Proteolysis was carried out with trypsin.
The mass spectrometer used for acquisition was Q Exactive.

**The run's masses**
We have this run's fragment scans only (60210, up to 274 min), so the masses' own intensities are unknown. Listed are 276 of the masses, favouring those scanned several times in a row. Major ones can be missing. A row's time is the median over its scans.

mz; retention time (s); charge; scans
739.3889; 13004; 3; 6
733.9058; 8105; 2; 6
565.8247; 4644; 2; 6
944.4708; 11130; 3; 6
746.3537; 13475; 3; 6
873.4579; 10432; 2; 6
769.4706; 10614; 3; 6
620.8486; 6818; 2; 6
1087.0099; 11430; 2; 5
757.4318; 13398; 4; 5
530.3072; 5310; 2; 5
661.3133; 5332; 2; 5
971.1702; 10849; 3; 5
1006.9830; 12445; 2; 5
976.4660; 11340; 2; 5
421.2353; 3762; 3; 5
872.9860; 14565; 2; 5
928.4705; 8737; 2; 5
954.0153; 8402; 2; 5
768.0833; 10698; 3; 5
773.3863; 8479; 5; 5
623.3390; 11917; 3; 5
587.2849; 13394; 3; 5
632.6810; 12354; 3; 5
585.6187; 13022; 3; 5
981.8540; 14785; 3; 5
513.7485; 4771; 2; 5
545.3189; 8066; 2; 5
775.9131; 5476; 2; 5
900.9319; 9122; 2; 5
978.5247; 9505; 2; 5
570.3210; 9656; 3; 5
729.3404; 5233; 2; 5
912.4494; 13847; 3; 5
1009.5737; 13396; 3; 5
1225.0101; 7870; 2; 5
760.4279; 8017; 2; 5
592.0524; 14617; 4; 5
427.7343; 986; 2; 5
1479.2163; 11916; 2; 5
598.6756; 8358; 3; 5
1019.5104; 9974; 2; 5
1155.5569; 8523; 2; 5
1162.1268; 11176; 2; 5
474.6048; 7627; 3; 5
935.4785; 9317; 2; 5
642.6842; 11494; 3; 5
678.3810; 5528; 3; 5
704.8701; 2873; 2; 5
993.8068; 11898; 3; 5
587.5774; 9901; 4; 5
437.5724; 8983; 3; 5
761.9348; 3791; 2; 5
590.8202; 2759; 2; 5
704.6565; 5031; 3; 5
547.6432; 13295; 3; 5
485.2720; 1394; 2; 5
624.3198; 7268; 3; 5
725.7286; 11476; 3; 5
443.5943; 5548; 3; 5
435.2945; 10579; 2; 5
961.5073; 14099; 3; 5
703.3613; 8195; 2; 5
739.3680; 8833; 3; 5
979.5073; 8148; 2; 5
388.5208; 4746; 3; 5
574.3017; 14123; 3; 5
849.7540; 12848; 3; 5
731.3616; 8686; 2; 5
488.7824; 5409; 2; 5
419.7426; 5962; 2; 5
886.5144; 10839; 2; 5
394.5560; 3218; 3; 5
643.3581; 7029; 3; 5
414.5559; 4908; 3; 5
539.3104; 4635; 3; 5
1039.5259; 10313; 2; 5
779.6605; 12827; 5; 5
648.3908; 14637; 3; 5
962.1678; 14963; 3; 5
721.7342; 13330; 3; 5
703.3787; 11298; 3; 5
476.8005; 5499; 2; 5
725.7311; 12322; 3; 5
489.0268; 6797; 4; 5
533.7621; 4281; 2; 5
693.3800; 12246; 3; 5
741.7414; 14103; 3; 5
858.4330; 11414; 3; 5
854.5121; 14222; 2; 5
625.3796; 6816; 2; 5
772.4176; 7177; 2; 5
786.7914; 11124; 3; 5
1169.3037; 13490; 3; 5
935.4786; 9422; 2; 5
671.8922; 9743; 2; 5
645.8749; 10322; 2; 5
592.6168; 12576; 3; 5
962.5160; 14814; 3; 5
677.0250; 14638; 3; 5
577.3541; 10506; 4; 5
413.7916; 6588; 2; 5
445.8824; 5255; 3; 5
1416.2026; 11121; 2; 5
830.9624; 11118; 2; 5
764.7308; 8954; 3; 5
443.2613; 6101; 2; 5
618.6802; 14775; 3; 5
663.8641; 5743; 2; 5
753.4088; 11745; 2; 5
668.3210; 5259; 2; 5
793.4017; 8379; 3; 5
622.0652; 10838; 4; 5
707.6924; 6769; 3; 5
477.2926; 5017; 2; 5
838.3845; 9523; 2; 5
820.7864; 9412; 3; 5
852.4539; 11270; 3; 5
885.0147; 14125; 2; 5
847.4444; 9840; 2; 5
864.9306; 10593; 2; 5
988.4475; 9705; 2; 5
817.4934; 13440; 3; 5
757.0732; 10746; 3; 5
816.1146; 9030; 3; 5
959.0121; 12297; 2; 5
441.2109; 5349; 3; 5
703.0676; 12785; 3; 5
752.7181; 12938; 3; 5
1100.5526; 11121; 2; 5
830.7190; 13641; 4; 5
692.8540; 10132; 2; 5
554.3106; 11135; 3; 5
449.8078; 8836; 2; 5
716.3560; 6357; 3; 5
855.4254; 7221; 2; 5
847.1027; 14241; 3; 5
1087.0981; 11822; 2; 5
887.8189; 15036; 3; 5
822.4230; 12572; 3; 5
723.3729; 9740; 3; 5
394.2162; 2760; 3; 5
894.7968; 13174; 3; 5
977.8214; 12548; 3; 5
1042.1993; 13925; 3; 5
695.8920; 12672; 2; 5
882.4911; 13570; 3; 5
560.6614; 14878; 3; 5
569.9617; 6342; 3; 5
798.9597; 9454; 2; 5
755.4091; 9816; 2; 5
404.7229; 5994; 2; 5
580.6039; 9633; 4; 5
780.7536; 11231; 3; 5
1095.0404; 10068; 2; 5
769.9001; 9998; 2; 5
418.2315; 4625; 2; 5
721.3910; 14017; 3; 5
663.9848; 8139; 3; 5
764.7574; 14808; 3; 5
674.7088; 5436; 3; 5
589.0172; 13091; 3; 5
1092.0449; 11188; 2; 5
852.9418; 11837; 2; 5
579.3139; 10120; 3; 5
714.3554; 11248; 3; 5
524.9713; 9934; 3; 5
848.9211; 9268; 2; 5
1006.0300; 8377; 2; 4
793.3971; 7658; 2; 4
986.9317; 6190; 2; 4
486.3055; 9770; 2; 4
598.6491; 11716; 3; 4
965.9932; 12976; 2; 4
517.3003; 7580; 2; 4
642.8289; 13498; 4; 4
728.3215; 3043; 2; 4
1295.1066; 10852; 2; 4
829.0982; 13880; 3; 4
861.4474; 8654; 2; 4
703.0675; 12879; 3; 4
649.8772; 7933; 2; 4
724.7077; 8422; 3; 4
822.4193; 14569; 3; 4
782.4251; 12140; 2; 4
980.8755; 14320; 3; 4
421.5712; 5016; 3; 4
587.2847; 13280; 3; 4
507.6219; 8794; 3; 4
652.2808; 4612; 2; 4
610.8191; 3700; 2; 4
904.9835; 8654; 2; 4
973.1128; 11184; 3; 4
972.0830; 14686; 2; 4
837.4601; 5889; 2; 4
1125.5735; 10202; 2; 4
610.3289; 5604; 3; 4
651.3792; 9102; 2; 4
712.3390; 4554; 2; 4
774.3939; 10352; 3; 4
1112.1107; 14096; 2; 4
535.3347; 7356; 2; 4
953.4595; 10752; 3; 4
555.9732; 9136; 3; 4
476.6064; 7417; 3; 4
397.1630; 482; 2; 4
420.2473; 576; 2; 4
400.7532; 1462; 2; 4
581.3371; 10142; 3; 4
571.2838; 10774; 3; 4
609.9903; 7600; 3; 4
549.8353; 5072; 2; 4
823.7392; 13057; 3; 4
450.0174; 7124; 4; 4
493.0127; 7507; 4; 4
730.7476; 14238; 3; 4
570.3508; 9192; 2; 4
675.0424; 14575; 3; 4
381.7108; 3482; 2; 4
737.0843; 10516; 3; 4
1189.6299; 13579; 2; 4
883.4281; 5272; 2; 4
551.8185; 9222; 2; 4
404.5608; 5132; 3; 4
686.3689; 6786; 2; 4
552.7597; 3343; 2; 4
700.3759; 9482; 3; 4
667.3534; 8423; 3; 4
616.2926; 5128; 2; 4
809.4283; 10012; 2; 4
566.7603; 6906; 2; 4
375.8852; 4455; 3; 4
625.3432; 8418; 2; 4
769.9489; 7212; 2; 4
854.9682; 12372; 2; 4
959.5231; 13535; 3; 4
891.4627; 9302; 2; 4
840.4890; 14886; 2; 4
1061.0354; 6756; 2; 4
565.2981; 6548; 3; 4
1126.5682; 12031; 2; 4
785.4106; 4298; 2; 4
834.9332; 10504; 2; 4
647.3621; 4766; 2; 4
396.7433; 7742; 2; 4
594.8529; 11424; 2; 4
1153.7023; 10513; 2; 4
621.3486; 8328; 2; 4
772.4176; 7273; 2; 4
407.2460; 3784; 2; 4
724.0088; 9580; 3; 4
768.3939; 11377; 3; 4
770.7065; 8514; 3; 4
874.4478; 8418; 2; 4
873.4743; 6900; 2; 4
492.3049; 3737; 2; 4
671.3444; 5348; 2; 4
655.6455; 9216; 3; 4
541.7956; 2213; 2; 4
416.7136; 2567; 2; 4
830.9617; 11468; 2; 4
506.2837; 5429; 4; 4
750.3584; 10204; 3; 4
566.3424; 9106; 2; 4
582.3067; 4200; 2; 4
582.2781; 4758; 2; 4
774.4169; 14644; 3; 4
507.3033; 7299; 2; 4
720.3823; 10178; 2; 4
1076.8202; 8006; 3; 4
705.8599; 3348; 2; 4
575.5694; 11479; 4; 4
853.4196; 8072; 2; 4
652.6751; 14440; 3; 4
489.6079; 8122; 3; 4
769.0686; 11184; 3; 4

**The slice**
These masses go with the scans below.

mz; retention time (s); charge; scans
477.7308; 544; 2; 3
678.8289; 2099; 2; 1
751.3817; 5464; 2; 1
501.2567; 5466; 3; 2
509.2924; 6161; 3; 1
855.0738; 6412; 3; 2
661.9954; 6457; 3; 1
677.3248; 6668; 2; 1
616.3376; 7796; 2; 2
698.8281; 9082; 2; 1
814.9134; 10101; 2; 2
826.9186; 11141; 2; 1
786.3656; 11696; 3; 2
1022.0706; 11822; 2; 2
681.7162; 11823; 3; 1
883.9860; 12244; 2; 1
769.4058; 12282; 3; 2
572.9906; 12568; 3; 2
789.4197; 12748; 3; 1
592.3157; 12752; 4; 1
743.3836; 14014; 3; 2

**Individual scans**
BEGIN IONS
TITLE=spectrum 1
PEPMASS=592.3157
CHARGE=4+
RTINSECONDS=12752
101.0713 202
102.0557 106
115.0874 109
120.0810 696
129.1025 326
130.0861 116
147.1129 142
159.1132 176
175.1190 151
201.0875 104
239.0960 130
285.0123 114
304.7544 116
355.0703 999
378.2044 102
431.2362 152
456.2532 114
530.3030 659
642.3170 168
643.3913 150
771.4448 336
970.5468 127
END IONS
ID: QSGIQQLLAAEQEAQQIVNAAR 0.90
Assignments:
ion	m/z
a1	101.0713
immonium E	102.0557
y1	175.1190
y4	431.2362
y5	530.3030
b6	642.3170
y6	643.3913
y7	771.4448
y9	970.5468

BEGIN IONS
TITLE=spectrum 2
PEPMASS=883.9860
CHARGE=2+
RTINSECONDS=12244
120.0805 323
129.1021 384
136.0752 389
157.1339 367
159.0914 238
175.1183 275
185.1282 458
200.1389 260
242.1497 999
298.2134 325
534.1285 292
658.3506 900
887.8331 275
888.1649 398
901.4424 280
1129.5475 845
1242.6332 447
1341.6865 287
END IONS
ID: ALLQVLDLENPDLWK 0.99
Assignments:
ion	m/z
y1-H2O	129.1021
a2	157.1339
immonium W	159.0914
b2	185.1282
internal-LQ	242.1497
b3	298.2134
y5	658.3506
y7	901.4424
y9	1129.5475
y10	1242.6332
y11	1341.6865

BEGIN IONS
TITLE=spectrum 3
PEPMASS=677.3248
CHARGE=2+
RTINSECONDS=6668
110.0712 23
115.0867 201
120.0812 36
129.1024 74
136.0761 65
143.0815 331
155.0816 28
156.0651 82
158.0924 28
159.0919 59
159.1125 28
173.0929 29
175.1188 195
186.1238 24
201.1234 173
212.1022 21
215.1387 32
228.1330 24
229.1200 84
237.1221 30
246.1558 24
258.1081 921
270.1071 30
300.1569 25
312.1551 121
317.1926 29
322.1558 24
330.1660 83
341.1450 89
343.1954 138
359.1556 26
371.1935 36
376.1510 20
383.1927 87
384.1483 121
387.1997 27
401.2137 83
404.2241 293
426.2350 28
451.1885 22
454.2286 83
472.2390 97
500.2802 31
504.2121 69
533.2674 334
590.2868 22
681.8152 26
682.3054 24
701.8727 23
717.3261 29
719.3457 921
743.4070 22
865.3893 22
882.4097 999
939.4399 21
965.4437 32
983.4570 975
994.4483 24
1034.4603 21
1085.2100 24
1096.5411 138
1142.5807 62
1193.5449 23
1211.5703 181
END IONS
ID: AADLTYWESAAR 0.99
Assignments:
ion	m/z
a2	115.0867
immonium Y	136.0761
b2	143.0815
y1-NH3	158.0924
immonium W	159.0919
y1	175.1188
internal-DL-CO	201.1234
internal-LT	215.1387
internal-DL	229.1200
y2	246.1558
b3	258.1081
internal-ADL	300.1569
internal-DLT-H2O	312.1551
y3	317.1926
internal-DLT	330.1660
a4	343.1954
internal-ESAA	359.1556
b4	371.1935
y4-NH3	387.1997
y4	404.2241
b5-H2O	454.2286
b5	472.2390
y5	533.2674
y6	719.3457
y7-NH3	865.3893
y7	882.4097
y8-H2O	965.4437
y8	983.4570
y9	1096.5411
y10	1211.5703

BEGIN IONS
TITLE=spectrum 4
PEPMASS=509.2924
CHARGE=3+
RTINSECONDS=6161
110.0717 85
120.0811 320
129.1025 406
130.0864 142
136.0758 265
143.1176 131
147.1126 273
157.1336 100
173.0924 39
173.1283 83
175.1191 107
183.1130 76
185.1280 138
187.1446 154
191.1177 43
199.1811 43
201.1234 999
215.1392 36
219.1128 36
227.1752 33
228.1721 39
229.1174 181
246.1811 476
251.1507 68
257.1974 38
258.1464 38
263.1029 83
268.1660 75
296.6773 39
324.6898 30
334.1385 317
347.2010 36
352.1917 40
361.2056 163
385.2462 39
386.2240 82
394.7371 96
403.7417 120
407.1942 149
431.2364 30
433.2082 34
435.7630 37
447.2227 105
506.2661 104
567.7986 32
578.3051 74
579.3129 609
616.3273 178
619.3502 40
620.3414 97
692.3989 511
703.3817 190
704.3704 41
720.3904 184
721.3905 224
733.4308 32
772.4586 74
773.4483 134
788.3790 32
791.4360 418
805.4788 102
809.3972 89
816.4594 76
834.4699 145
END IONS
ID: KKEYATILAFDVK 0.99
Assignments:
ion	m/z
immonium F	120.0811
b2++	129.1025
y1-NH3	130.0864
immonium Y	136.0758
y1	147.1126
internal-LA-CO	157.1336
internal-AT	173.0924
internal-LA	185.1280
internal-TI-CO	187.1446
internal-AF-CO	191.1177
internal-IL-CO	199.1811
internal-TI	215.1392
internal-AF	219.1128
internal-IL	227.1752
y2-H2O	228.1721
y2	246.1811
b2	257.1974
internal-KE	258.1464
internal-FD	263.1029
internal-AFD	334.1385
b6-H2O++	352.1917
y3	361.2056
y7-NH3++	394.7371
internal-AFDV	433.2082
internal-LAFD	447.2227
y5	579.3129
b5	620.3414
y6	692.3989
b6-H2O	703.3817
b6-NH3	704.3704
b6	721.3905
y7	805.4788
b7-H2O	816.4594
b7	834.4699

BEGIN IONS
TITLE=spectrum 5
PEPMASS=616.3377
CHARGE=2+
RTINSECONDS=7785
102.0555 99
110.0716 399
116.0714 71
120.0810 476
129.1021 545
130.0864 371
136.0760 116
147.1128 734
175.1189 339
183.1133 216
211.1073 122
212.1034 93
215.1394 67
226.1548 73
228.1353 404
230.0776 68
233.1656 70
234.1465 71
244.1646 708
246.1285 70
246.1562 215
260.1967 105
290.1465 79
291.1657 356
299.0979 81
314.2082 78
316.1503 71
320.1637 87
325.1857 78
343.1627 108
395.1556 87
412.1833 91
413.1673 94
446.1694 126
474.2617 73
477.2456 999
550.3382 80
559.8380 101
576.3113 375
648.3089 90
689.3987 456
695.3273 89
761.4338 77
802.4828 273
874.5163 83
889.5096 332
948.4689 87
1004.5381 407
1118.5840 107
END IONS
ID: LNDSLIVWGSK 0.99
Assignments:
ion	m/z
y1-H2O	129.1021
y1-NH3	130.0864
y1	147.1128
b2-NH3	211.1073
b2	228.1353
internal-ND	230.0776
y2	234.1465
y3	291.1657
internal-SLI	314.2082
internal-DSL	316.1503
b3	343.1627
b4-H2O	412.1833
b4-NH3	413.1673
y4	477.2456
y5	576.3113
y6	689.3987
y7	802.4828
y8	889.5096
y9	1004.5381
y10	1118.5840

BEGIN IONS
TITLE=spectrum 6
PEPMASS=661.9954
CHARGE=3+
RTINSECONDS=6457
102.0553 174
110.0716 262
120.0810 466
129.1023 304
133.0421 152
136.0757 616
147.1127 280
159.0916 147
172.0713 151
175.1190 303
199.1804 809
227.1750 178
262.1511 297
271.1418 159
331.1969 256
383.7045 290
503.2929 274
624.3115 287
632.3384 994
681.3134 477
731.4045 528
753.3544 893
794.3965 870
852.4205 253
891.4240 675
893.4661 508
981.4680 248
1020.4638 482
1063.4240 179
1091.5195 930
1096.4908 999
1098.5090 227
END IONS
ID: VMGHQQLVAEC(+57.02)VEQLSR 0.99
Assignments:
ion	m/z
immonium E	102.0553
immonium H	110.0716
immonium C(cam)	133.0421
y1	175.1190
y2	262.1511
y4	503.2929
y5	632.3384
b6	681.3134
y6	731.4045
b7	794.3965
b8	893.4661
y9	1091.5195

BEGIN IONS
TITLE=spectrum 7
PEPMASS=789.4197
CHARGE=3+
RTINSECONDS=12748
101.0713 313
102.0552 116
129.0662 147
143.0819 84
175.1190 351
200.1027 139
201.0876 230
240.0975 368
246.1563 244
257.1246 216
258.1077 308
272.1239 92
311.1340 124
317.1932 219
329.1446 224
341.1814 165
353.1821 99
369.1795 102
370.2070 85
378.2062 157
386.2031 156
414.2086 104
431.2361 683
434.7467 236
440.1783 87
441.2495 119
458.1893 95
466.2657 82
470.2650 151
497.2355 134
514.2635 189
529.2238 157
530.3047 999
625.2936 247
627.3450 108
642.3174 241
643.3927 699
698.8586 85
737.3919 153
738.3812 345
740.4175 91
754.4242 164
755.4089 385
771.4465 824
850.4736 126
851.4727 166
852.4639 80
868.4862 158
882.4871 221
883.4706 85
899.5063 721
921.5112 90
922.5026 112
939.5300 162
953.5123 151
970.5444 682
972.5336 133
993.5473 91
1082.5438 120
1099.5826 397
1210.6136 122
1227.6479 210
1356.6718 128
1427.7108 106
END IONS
The same neutral mass as scan 1, in a different charge state and at about the same time. Recurring here: that scan's b6, y1, y4, y5, y6, y7 and y9.
ID: QSGIQQLLAAEQEAQQIVNAAR 0.99
Assignments:
ion	m/z
a1	101.0713
immonium E	102.0552
internal-AA	143.0819
y1	175.1190
internal-AQ	200.1027
internal-AE	201.0876
internal-EQ-H2O	240.0975
y2	246.1563
internal-QQ	257.1246
internal-EQ	258.1077
internal-AAE	272.1239
internal-AEQ-H2O	311.1340
y3	317.1932
internal-AEQ	329.1446
b4-NH3	369.1795
internal-IQQ	370.2070
b4	386.2031
y4-NH3	414.2086
y4	431.2361
internal-AEQE	458.1893
b5-NH3	497.2355
b5	514.2635
y5	530.3047
b6-NH3	625.2936
b6	642.3174
y6	643.3927
b7-H2O	737.3919
b7-NH3	738.3812
y7-NH3	754.4242
b7	755.4089
y7	771.4465
b8-H2O	850.4736
b8-NH3	851.4727
b8	868.4862
y8-NH3	882.4871
y8	899.5063
b9-H2O	921.5112
b9-NH3	922.5026
b9	939.5300
y9-NH3	953.5123
y9	970.5444
b10-NH3	993.5473
y10-NH3	1082.5438
y10	1099.5826
y11-NH3	1210.6136
y11	1227.6479
y12	1356.6718
y13	1427.7108

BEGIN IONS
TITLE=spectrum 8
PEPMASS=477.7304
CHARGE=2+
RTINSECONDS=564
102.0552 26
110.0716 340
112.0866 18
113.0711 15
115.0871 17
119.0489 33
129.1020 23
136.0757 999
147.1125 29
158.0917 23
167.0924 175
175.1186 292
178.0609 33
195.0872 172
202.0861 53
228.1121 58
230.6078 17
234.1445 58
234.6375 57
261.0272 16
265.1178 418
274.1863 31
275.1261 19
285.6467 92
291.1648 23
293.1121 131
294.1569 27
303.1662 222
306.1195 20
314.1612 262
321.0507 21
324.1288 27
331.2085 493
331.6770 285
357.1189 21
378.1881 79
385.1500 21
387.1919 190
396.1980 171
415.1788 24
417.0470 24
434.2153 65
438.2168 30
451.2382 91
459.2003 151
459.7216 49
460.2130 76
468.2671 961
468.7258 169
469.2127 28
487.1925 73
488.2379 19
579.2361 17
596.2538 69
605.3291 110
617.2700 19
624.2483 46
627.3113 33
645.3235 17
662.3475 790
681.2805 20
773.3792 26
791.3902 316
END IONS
ID: YEGHHGVR 0.99
Assignments:
ion	m/z
immonium E	102.0552
immonium H	110.0716
immonium R-NH3	112.0866
immonium Y	136.0757
y1-NH3	158.0917
internal-GH-CO	167.0924
y1	175.1186
internal-GH	195.0872
y4++	234.6375
a2	265.1178
y2	274.1863
internal-HH	275.1261
b2	293.1121
internal-HGV	294.1569
y5++	303.1662
internal-EGH-H2O	306.1195
internal-EGH	324.1288
y3	331.2085
y6++	331.6770
y7-H2O++	387.1919
y7++	396.1980
y4-NH3	451.2382
a4	459.2003
y4	468.2671
precursor-H2O++	468.7258
precursor-NH3++	469.2127
b4	487.1925
a5	596.2538
y5	605.3291
b5	624.2483
y6-NH3	645.3235
y6	662.3475
y7-H2O	773.3792
y7	791.3902

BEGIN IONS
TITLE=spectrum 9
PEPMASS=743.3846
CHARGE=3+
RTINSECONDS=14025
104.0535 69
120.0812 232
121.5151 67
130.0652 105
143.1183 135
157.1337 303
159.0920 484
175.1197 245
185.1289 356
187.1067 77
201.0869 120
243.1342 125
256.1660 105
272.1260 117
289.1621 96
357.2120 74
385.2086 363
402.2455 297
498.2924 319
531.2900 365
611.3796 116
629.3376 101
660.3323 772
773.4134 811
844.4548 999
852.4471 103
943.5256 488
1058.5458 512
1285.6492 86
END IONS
ID: LAAEILMQNWDVALEELNR 0.99
Assignments:
ion	m/z
immonium M	104.0535
a2	157.1337
immonium W	159.0920
y1	175.1197
b2	185.1289
internal-AE	201.0869
internal-EI	243.1342
b3	256.1660
internal-AAE	272.1260
y2	289.1621
a4	357.2120
b4	385.2086
y3	402.2455
b5	498.2924
y4	531.2900
b6	611.3796
y5	660.3323
y6	773.4134
y7	844.4548
y8	943.5256
y9	1058.5458

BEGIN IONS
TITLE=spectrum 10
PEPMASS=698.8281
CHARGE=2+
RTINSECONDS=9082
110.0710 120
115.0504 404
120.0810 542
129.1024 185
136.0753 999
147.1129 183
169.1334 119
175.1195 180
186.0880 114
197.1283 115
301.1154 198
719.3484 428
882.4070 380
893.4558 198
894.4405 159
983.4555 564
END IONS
Compared with scan 3, this peptide measures about 43.01 Da heavier. Recurring here: that scan's y1, y6, y7 and y8. Moved by the same mass: that scan's b2 to 186.0880, b3 to 301.1154.
ID: (+43.01)-AADLTYWESAAR 0.80; or other 0.20
Assignments:
ion	m/z
b1	115.0504
immonium Y	136.0753
y1	175.1195
b2	186.0880
b3	301.1154
y6	719.3484
y7	882.4070
y8	983.4555

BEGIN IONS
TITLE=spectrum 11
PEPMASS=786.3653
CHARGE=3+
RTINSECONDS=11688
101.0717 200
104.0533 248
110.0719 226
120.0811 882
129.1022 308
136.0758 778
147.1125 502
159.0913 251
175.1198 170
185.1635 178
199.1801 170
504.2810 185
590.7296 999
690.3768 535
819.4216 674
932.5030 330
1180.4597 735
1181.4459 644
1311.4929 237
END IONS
ID: C(+57.02)EDDRFELDMLLESVNAATK via the M+1 peak 0.90
Assignments:
ion	m/z
immonium M	104.0533
immonium F	120.0811
y1-H2O	129.1022
y1	147.1125
y5	504.2810
b9++	590.7296
y7	690.3768
y8	819.4216
y9	932.5030
b9	1180.4597
b10	1311.4929

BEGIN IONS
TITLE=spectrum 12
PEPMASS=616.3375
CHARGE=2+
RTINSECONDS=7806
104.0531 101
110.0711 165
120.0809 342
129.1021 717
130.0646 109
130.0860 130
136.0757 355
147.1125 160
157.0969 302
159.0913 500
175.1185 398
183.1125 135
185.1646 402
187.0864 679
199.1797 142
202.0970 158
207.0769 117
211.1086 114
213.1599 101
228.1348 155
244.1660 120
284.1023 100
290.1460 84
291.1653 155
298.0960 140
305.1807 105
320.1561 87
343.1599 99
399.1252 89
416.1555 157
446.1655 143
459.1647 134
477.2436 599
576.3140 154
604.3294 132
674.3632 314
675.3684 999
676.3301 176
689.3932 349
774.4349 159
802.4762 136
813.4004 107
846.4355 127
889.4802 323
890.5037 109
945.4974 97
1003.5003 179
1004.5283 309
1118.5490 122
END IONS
The same precursor as scan 5 and at about the same time. The peaks in common include that scan's b3, y1, y3, y4, y5, y6, y7 and y9.
ID: LNDSLIVWGSK 0.99
Assignments:
ion	m/z
y1-H2O	129.1021
y1-NH3	130.0860
y1	147.1125
immonium W	159.0913
b2-NH3	211.1086
b2	228.1348
y3	291.1653
b3	343.1599
y4	477.2436
y5	576.3140
y6	689.3932
y7	802.4762
y9	1004.5283

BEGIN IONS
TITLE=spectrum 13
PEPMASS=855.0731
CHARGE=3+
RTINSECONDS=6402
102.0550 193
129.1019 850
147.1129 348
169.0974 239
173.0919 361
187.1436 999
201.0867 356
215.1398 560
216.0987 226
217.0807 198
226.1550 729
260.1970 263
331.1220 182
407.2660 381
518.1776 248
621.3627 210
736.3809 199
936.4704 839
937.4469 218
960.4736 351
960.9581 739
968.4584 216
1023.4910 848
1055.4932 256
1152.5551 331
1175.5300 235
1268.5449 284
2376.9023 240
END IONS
ID: ITNDEAPKGEIQDESAEDDVFLK 0.99
Assignments:
ion	m/z
immonium E	102.0550
y1-H2O	129.1019
y1	147.1129
internal-AP	169.0974
internal-EA-CO	173.0919
a2	187.1436
internal-EA	201.0867
b2	215.1398
internal-TN	216.0987
internal-ES	217.0807
internal-PK	226.1550
y2	260.1970
y3	407.2660
y5	621.3627
y6	736.3809
y8	936.4704
y17++	960.4736
y9	1023.4910
b10	1055.4932
y10	1152.5551

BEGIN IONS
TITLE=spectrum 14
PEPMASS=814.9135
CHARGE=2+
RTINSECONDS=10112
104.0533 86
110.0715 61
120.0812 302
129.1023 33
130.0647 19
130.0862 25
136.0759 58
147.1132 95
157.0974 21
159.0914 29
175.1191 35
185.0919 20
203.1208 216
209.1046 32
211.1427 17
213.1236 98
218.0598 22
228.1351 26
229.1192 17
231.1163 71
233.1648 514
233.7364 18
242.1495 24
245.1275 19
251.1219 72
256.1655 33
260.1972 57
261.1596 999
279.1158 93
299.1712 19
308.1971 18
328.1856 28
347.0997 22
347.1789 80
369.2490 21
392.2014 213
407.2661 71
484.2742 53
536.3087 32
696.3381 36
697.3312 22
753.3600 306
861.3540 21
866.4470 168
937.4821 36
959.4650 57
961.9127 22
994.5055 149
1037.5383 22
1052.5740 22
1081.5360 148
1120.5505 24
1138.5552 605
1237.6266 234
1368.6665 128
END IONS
ID: IFMVGSGALGC(+57.02)EFLK 0.99
Assignments:
ion	m/z
immonium M	104.0533
immonium F	120.0812
y1-H2O	129.1023
y1-NH3	130.0862
y1	147.1132
internal-VG	157.0974
internal-MV-CO	203.1208
internal-GC(+57.02)	218.0598
internal-MV	231.1163
a2	233.1648
internal-GAL	242.1495
internal-FM-CO	251.1219
y2	260.1972
b2	261.1596
internal-FM	279.1158
internal-GALG	299.1712
internal-GC(+57.02)E	347.0997
b3	392.2014
y3	407.2661
y4	536.3087
y5	696.3381
y6	753.3600
y7	866.4470
y8	937.4821
y9	994.5055
y10	1081.5360
y11-H2O	1120.5505
y11	1138.5552
y12	1237.6266
y13	1368.6665

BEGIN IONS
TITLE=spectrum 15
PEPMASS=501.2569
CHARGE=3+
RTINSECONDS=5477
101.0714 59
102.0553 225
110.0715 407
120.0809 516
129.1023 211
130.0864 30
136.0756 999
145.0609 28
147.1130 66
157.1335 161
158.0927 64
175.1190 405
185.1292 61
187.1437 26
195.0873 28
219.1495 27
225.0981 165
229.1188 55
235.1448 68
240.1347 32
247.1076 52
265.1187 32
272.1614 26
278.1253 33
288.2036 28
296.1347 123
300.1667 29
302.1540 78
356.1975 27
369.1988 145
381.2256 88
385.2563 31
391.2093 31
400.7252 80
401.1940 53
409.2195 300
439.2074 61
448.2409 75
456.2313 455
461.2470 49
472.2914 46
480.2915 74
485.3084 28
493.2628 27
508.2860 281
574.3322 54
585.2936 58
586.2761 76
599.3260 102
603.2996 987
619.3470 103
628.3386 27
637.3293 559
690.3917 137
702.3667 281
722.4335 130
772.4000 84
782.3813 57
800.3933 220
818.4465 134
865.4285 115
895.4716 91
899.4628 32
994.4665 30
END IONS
ID: HSAIVEYVFSGHR 0.99
Assignments:
ion	m/z
immonium E	102.0553
immonium H	110.0715
immonium F	120.0809
immonium Y	136.0756
internal-SG	145.0609
internal-AI-CO	157.1335
y1-NH3	158.0927
y1	175.1190
internal-AI	185.1292
internal-GH	195.0873
b2	225.0981
internal-VE	229.1188
internal-SAI	272.1614
b3-H2O	278.1253
b3	296.1347
y5++	302.1540
y3	369.1988
a4	381.2256
b4-H2O	391.2093
b4	409.2195
y4-NH3	439.2074
y4	456.2313
a5	480.2915
b5	508.2860
y5-H2O	585.2936
y5-NH3	586.2761
y5	603.2996
b6	637.3293
y6	702.3667
a7	772.4000
b7-H2O	782.3813
b7	800.3933
y7	865.4285
b8	899.4628
y8	994.4665

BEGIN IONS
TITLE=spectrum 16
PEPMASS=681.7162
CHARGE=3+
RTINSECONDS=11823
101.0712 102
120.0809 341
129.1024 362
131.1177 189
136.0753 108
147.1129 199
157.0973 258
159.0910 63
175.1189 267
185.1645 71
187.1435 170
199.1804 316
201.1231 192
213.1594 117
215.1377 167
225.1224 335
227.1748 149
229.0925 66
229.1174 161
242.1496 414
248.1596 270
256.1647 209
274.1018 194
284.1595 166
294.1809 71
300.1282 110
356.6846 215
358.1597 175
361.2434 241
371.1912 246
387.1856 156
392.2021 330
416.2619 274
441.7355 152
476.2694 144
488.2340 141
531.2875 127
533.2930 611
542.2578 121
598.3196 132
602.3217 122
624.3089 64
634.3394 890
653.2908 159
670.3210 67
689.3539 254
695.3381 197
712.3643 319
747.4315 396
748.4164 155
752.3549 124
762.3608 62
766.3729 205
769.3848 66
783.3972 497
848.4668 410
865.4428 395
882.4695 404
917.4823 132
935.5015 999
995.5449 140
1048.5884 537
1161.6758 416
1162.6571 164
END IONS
ID: LQELNNAVIISTITGDLTK 0.99
Assignments:
ion	m/z
immonium Q	101.0712
y1-H2O	129.1024
y1	147.1129
internal-VI-CO	185.1645
internal-TI-CO	187.1435
internal-II-CO	199.1804
internal-IS	201.1231
internal-VI	213.1594
internal-TI	215.1377
b2-NH3	225.1224
internal-II	227.1748
internal-NN	229.0925
internal-DL	229.1174
b2	242.1496
y2	248.1596
internal-TGD	274.1018
internal-NNA	300.1282
y3	361.2434
b3	371.1912
internal-ITGD	387.1856
y4	476.2694
y5	533.2930
b5	598.3196
y6	634.3394
b6-NH3	695.3381
b6	712.3643
y7	747.4315
b7-NH3	766.3729
b7	783.3972
y8	848.4668
b8-NH3	865.4428
b8	882.4695
y9-H2O	917.4823
y9	935.5015
b9	995.5449
y10	1048.5884
y11	1161.6758

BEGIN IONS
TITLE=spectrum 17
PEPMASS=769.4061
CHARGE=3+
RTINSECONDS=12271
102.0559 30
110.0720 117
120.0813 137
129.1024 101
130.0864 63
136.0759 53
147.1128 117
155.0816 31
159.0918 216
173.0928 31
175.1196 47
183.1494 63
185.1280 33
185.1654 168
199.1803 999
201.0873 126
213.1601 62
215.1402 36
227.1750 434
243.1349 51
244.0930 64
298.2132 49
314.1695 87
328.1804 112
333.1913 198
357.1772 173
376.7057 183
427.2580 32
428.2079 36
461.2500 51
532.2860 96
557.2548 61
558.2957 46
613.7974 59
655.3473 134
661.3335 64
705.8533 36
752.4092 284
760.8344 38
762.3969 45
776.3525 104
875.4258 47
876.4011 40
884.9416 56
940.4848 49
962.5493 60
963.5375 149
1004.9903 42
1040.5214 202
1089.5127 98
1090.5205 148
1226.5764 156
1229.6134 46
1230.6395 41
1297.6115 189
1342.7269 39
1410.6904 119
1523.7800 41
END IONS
ID: LIAELNEILAHDVVDEAGAWK 0.99
Assignments:
ion	m/z
immonium E	102.0559
immonium H	110.0720
y1-H2O	129.1024
y1-NH3	130.0864
y1	147.1128
immonium W	159.0918
internal-AE-CO	173.0928
internal-IA	185.1280
a2	199.1803
internal-AE	201.0873
internal-EL-CO	215.1402
b2	227.1750
internal-EL	243.1349
internal-NE	244.0930
b3	298.2132
internal-IAE	314.1695
y2	333.1913
internal-ELN	357.1772
b4	427.2580
y4	461.2500
y5	532.2860
y11++	613.7974
y6	661.3335
y13++	705.8533
y14++	762.3969
y7	776.3525
y8	875.4258
y17++	940.4848
y18++	1004.9903
y19++	1040.5214
y10	1089.5127
y11	1226.5764
y12	1297.6115
y13	1410.6904
y14	1523.7800

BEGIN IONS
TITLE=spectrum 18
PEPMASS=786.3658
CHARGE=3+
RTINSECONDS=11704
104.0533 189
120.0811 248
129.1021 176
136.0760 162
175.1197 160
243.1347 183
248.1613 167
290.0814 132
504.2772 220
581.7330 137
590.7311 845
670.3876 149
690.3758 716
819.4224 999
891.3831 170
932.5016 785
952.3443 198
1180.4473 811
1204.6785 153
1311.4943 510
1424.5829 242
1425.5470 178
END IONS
ID: C(+57.02)EDDRFELDMLLESVNAATK via the M+1 peak 0.90
Assignments:
ion	m/z
immonium M	104.0533
immonium F	120.0811
y1-H2O	129.1021
internal-EL	243.1347
y2	248.1613
b2	290.0814
y5	504.2772
b9++	590.7311
y7	690.3758
y8	819.4224
y9	932.5016
b7	952.3443
b9	1180.4473
b10	1311.4943
b11	1424.5829

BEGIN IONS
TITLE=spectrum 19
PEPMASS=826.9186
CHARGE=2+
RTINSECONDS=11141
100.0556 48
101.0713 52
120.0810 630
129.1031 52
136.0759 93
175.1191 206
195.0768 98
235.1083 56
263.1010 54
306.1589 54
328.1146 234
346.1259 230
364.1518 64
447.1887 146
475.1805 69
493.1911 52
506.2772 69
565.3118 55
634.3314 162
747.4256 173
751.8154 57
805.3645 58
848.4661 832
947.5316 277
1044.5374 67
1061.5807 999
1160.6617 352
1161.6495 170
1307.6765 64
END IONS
ID: ETDFVNVTIQSLMR 0.99
Assignments:
ion	m/z
immonium Q	101.0713
immonium F	120.0810
y1	175.1191
internal-DF-CO	235.1083
internal-DF	263.1010
y2	306.1589
b3-H2O	328.1146
b3	346.1259
internal-TDF	364.1518
b4-H2O	475.1805
b4	493.1911
y4	506.2772
y5	634.3314
y6	747.4256
b7	805.3645
y7	848.4661
y8	947.5316
y9-NH3	1044.5374
y9	1061.5807
y10	1160.6617

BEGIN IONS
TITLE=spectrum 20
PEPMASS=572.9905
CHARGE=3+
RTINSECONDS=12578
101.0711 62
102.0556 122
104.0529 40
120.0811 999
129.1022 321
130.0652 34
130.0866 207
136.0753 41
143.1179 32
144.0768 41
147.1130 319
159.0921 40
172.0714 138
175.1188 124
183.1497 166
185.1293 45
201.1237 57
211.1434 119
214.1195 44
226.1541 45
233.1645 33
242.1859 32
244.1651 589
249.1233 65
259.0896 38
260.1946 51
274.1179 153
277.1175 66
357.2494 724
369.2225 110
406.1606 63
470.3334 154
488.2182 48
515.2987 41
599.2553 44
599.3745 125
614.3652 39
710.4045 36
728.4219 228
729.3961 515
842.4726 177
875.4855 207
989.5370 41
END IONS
ID: KLSWVDIFEEIPIK 0.99
Assignments:
ion	m/z
immonium E	102.0556
immonium F	120.0811
y1-H2O	129.1022
y1-NH3	130.0866
y1	147.1130
immonium W	159.0921
internal-IP-CO	183.1497
internal-LS	201.1237
internal-IP	211.1434
b2	242.1859
internal-FE-CO	249.1233
internal-EE	259.0896
y2	260.1946
internal-SW	274.1179
internal-FE	277.1175
y3	357.2494
internal-FEE	406.1606
y4	470.3334
b4	515.2987
y5	599.3745
b5	614.3652
y6-H2O	710.4045
y6	728.4219
b6	729.3961
b7	842.4726
y7	875.4855
b8	989.5370

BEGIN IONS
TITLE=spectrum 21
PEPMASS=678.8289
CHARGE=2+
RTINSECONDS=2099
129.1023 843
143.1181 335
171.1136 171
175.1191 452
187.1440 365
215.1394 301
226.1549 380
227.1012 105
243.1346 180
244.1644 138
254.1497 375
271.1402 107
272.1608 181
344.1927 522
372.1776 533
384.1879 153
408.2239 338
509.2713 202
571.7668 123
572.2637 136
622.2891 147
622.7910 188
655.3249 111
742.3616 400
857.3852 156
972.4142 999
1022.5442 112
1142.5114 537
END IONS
ID: ITGIDDSNSAHAR 0.99
Assignments:
ion	m/z
internal-GI-CO	143.1181
internal-GI	171.1136
y1	175.1191
a2	187.1440
b2	215.1394
a3	244.1644
b3-H2O	254.1497
b3	272.1608
y11++	571.7668
y11++ isotope	572.2637
y12++	622.2891
y12++ isotope	622.7910
y6	655.3249
y7	742.3616
y8	857.3852
y9	972.4142
y11	1142.5114

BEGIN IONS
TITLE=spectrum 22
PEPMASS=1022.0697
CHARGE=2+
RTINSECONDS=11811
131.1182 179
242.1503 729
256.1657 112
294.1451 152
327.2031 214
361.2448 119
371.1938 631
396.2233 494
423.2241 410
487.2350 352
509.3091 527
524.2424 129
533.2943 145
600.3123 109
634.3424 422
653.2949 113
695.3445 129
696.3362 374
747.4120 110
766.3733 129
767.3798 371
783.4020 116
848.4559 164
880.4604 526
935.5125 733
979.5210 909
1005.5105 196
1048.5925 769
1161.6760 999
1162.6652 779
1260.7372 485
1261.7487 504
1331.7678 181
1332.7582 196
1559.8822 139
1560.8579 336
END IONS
The same neutral mass as scan 16, in a different charge state and at about the same time. The peaks in common include that scan's b3, b7, y3, y5, y6, y9, y10 and y11.
ID: LQELNNAVIISTITGDLTK 0.99
Assignments:
ion	m/z
b2	242.1503
y3	361.2448
b3	371.1938
y5	533.2943
y6	634.3424
b6-NH3	695.3445
b7-NH3	766.3733
b7	783.4020
y9	935.5125
y10	1048.5925
y11	1161.6760
y12	1260.7372
y12 isotope	1261.7487
y15	1559.8822

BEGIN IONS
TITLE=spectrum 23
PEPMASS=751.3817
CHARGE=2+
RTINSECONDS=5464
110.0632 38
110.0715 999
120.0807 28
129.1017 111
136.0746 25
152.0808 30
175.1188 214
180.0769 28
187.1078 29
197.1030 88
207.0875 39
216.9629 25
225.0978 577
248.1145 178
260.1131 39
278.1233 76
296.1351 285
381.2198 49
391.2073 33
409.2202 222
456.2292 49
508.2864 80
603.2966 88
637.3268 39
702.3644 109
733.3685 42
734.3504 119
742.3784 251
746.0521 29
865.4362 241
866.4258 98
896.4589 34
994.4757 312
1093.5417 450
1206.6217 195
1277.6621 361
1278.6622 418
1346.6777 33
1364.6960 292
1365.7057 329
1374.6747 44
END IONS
Same neutral mass as scan 15, at another charge and at about the same time. The peaks in common include that scan's b5, b6, y1, y4, y5, y6, y7 and y8.
ID: HSAIVEYVFSGHR 0.99
Assignments:
ion	m/z
immonium H	110.0715
immonium F	120.0807
immonium Y	136.0746
y1	175.1188
a2	197.1030
b2-H2O	207.0875
b2	225.0978
b3-H2O	278.1233
b3	296.1351
b4-H2O	391.2073
b4	409.2202
y4	456.2292
b5	508.2864
y5	603.2966
b6	637.3268
y6	702.3644
precursor-H2O++	742.3784
y7	865.4362
y8	994.4757
y9	1093.5417
y10	1206.6217
y11	1277.6621
y11 isotope	1278.6622
y12-H2O	1346.6777
y12	1364.6960
y12 isotope	1365.7057

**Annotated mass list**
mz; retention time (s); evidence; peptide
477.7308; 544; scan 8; YEGHHGVR
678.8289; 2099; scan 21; ITGIDDSNSAHAR
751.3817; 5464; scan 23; HSAIVEYVFSGHR
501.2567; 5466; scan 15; HSAIVEYVFSGHR
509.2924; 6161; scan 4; KKEYATILAFDVK
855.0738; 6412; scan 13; ITNDEAPKGEIQDESAEDDVFLK
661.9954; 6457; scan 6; VMGHQQLVAEC(+57.02)VEQLSR
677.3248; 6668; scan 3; AADLTYWESAAR
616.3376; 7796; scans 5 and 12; LNDSLIVWGSK
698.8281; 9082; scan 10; (+43.01)-AADLTYWESAAR (uncertain)
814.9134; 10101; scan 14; IFMVGSGALGC(+57.02)EFLK
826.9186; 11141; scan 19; ETDFVNVTIQSLMR
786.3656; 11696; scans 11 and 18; C(+57.02)EDDRFELDMLLESVNAATK via the M+1 peak
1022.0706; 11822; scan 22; LQELNNAVIISTITGDLTK
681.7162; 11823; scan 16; LQELNNAVIISTITGDLTK
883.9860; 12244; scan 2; ALLQVLDLENPDLWK
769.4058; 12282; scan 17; LIAELNEILAHDVVDEAGAWK
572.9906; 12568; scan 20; KLSWVDIFEEIPIK
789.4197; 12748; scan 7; QSGIQQLLAAEQEAQQIVNAAR
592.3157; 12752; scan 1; QSGIQQLLAAEQEAQQIVNAAR
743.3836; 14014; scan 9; LAAEILMQNWDVALEELNR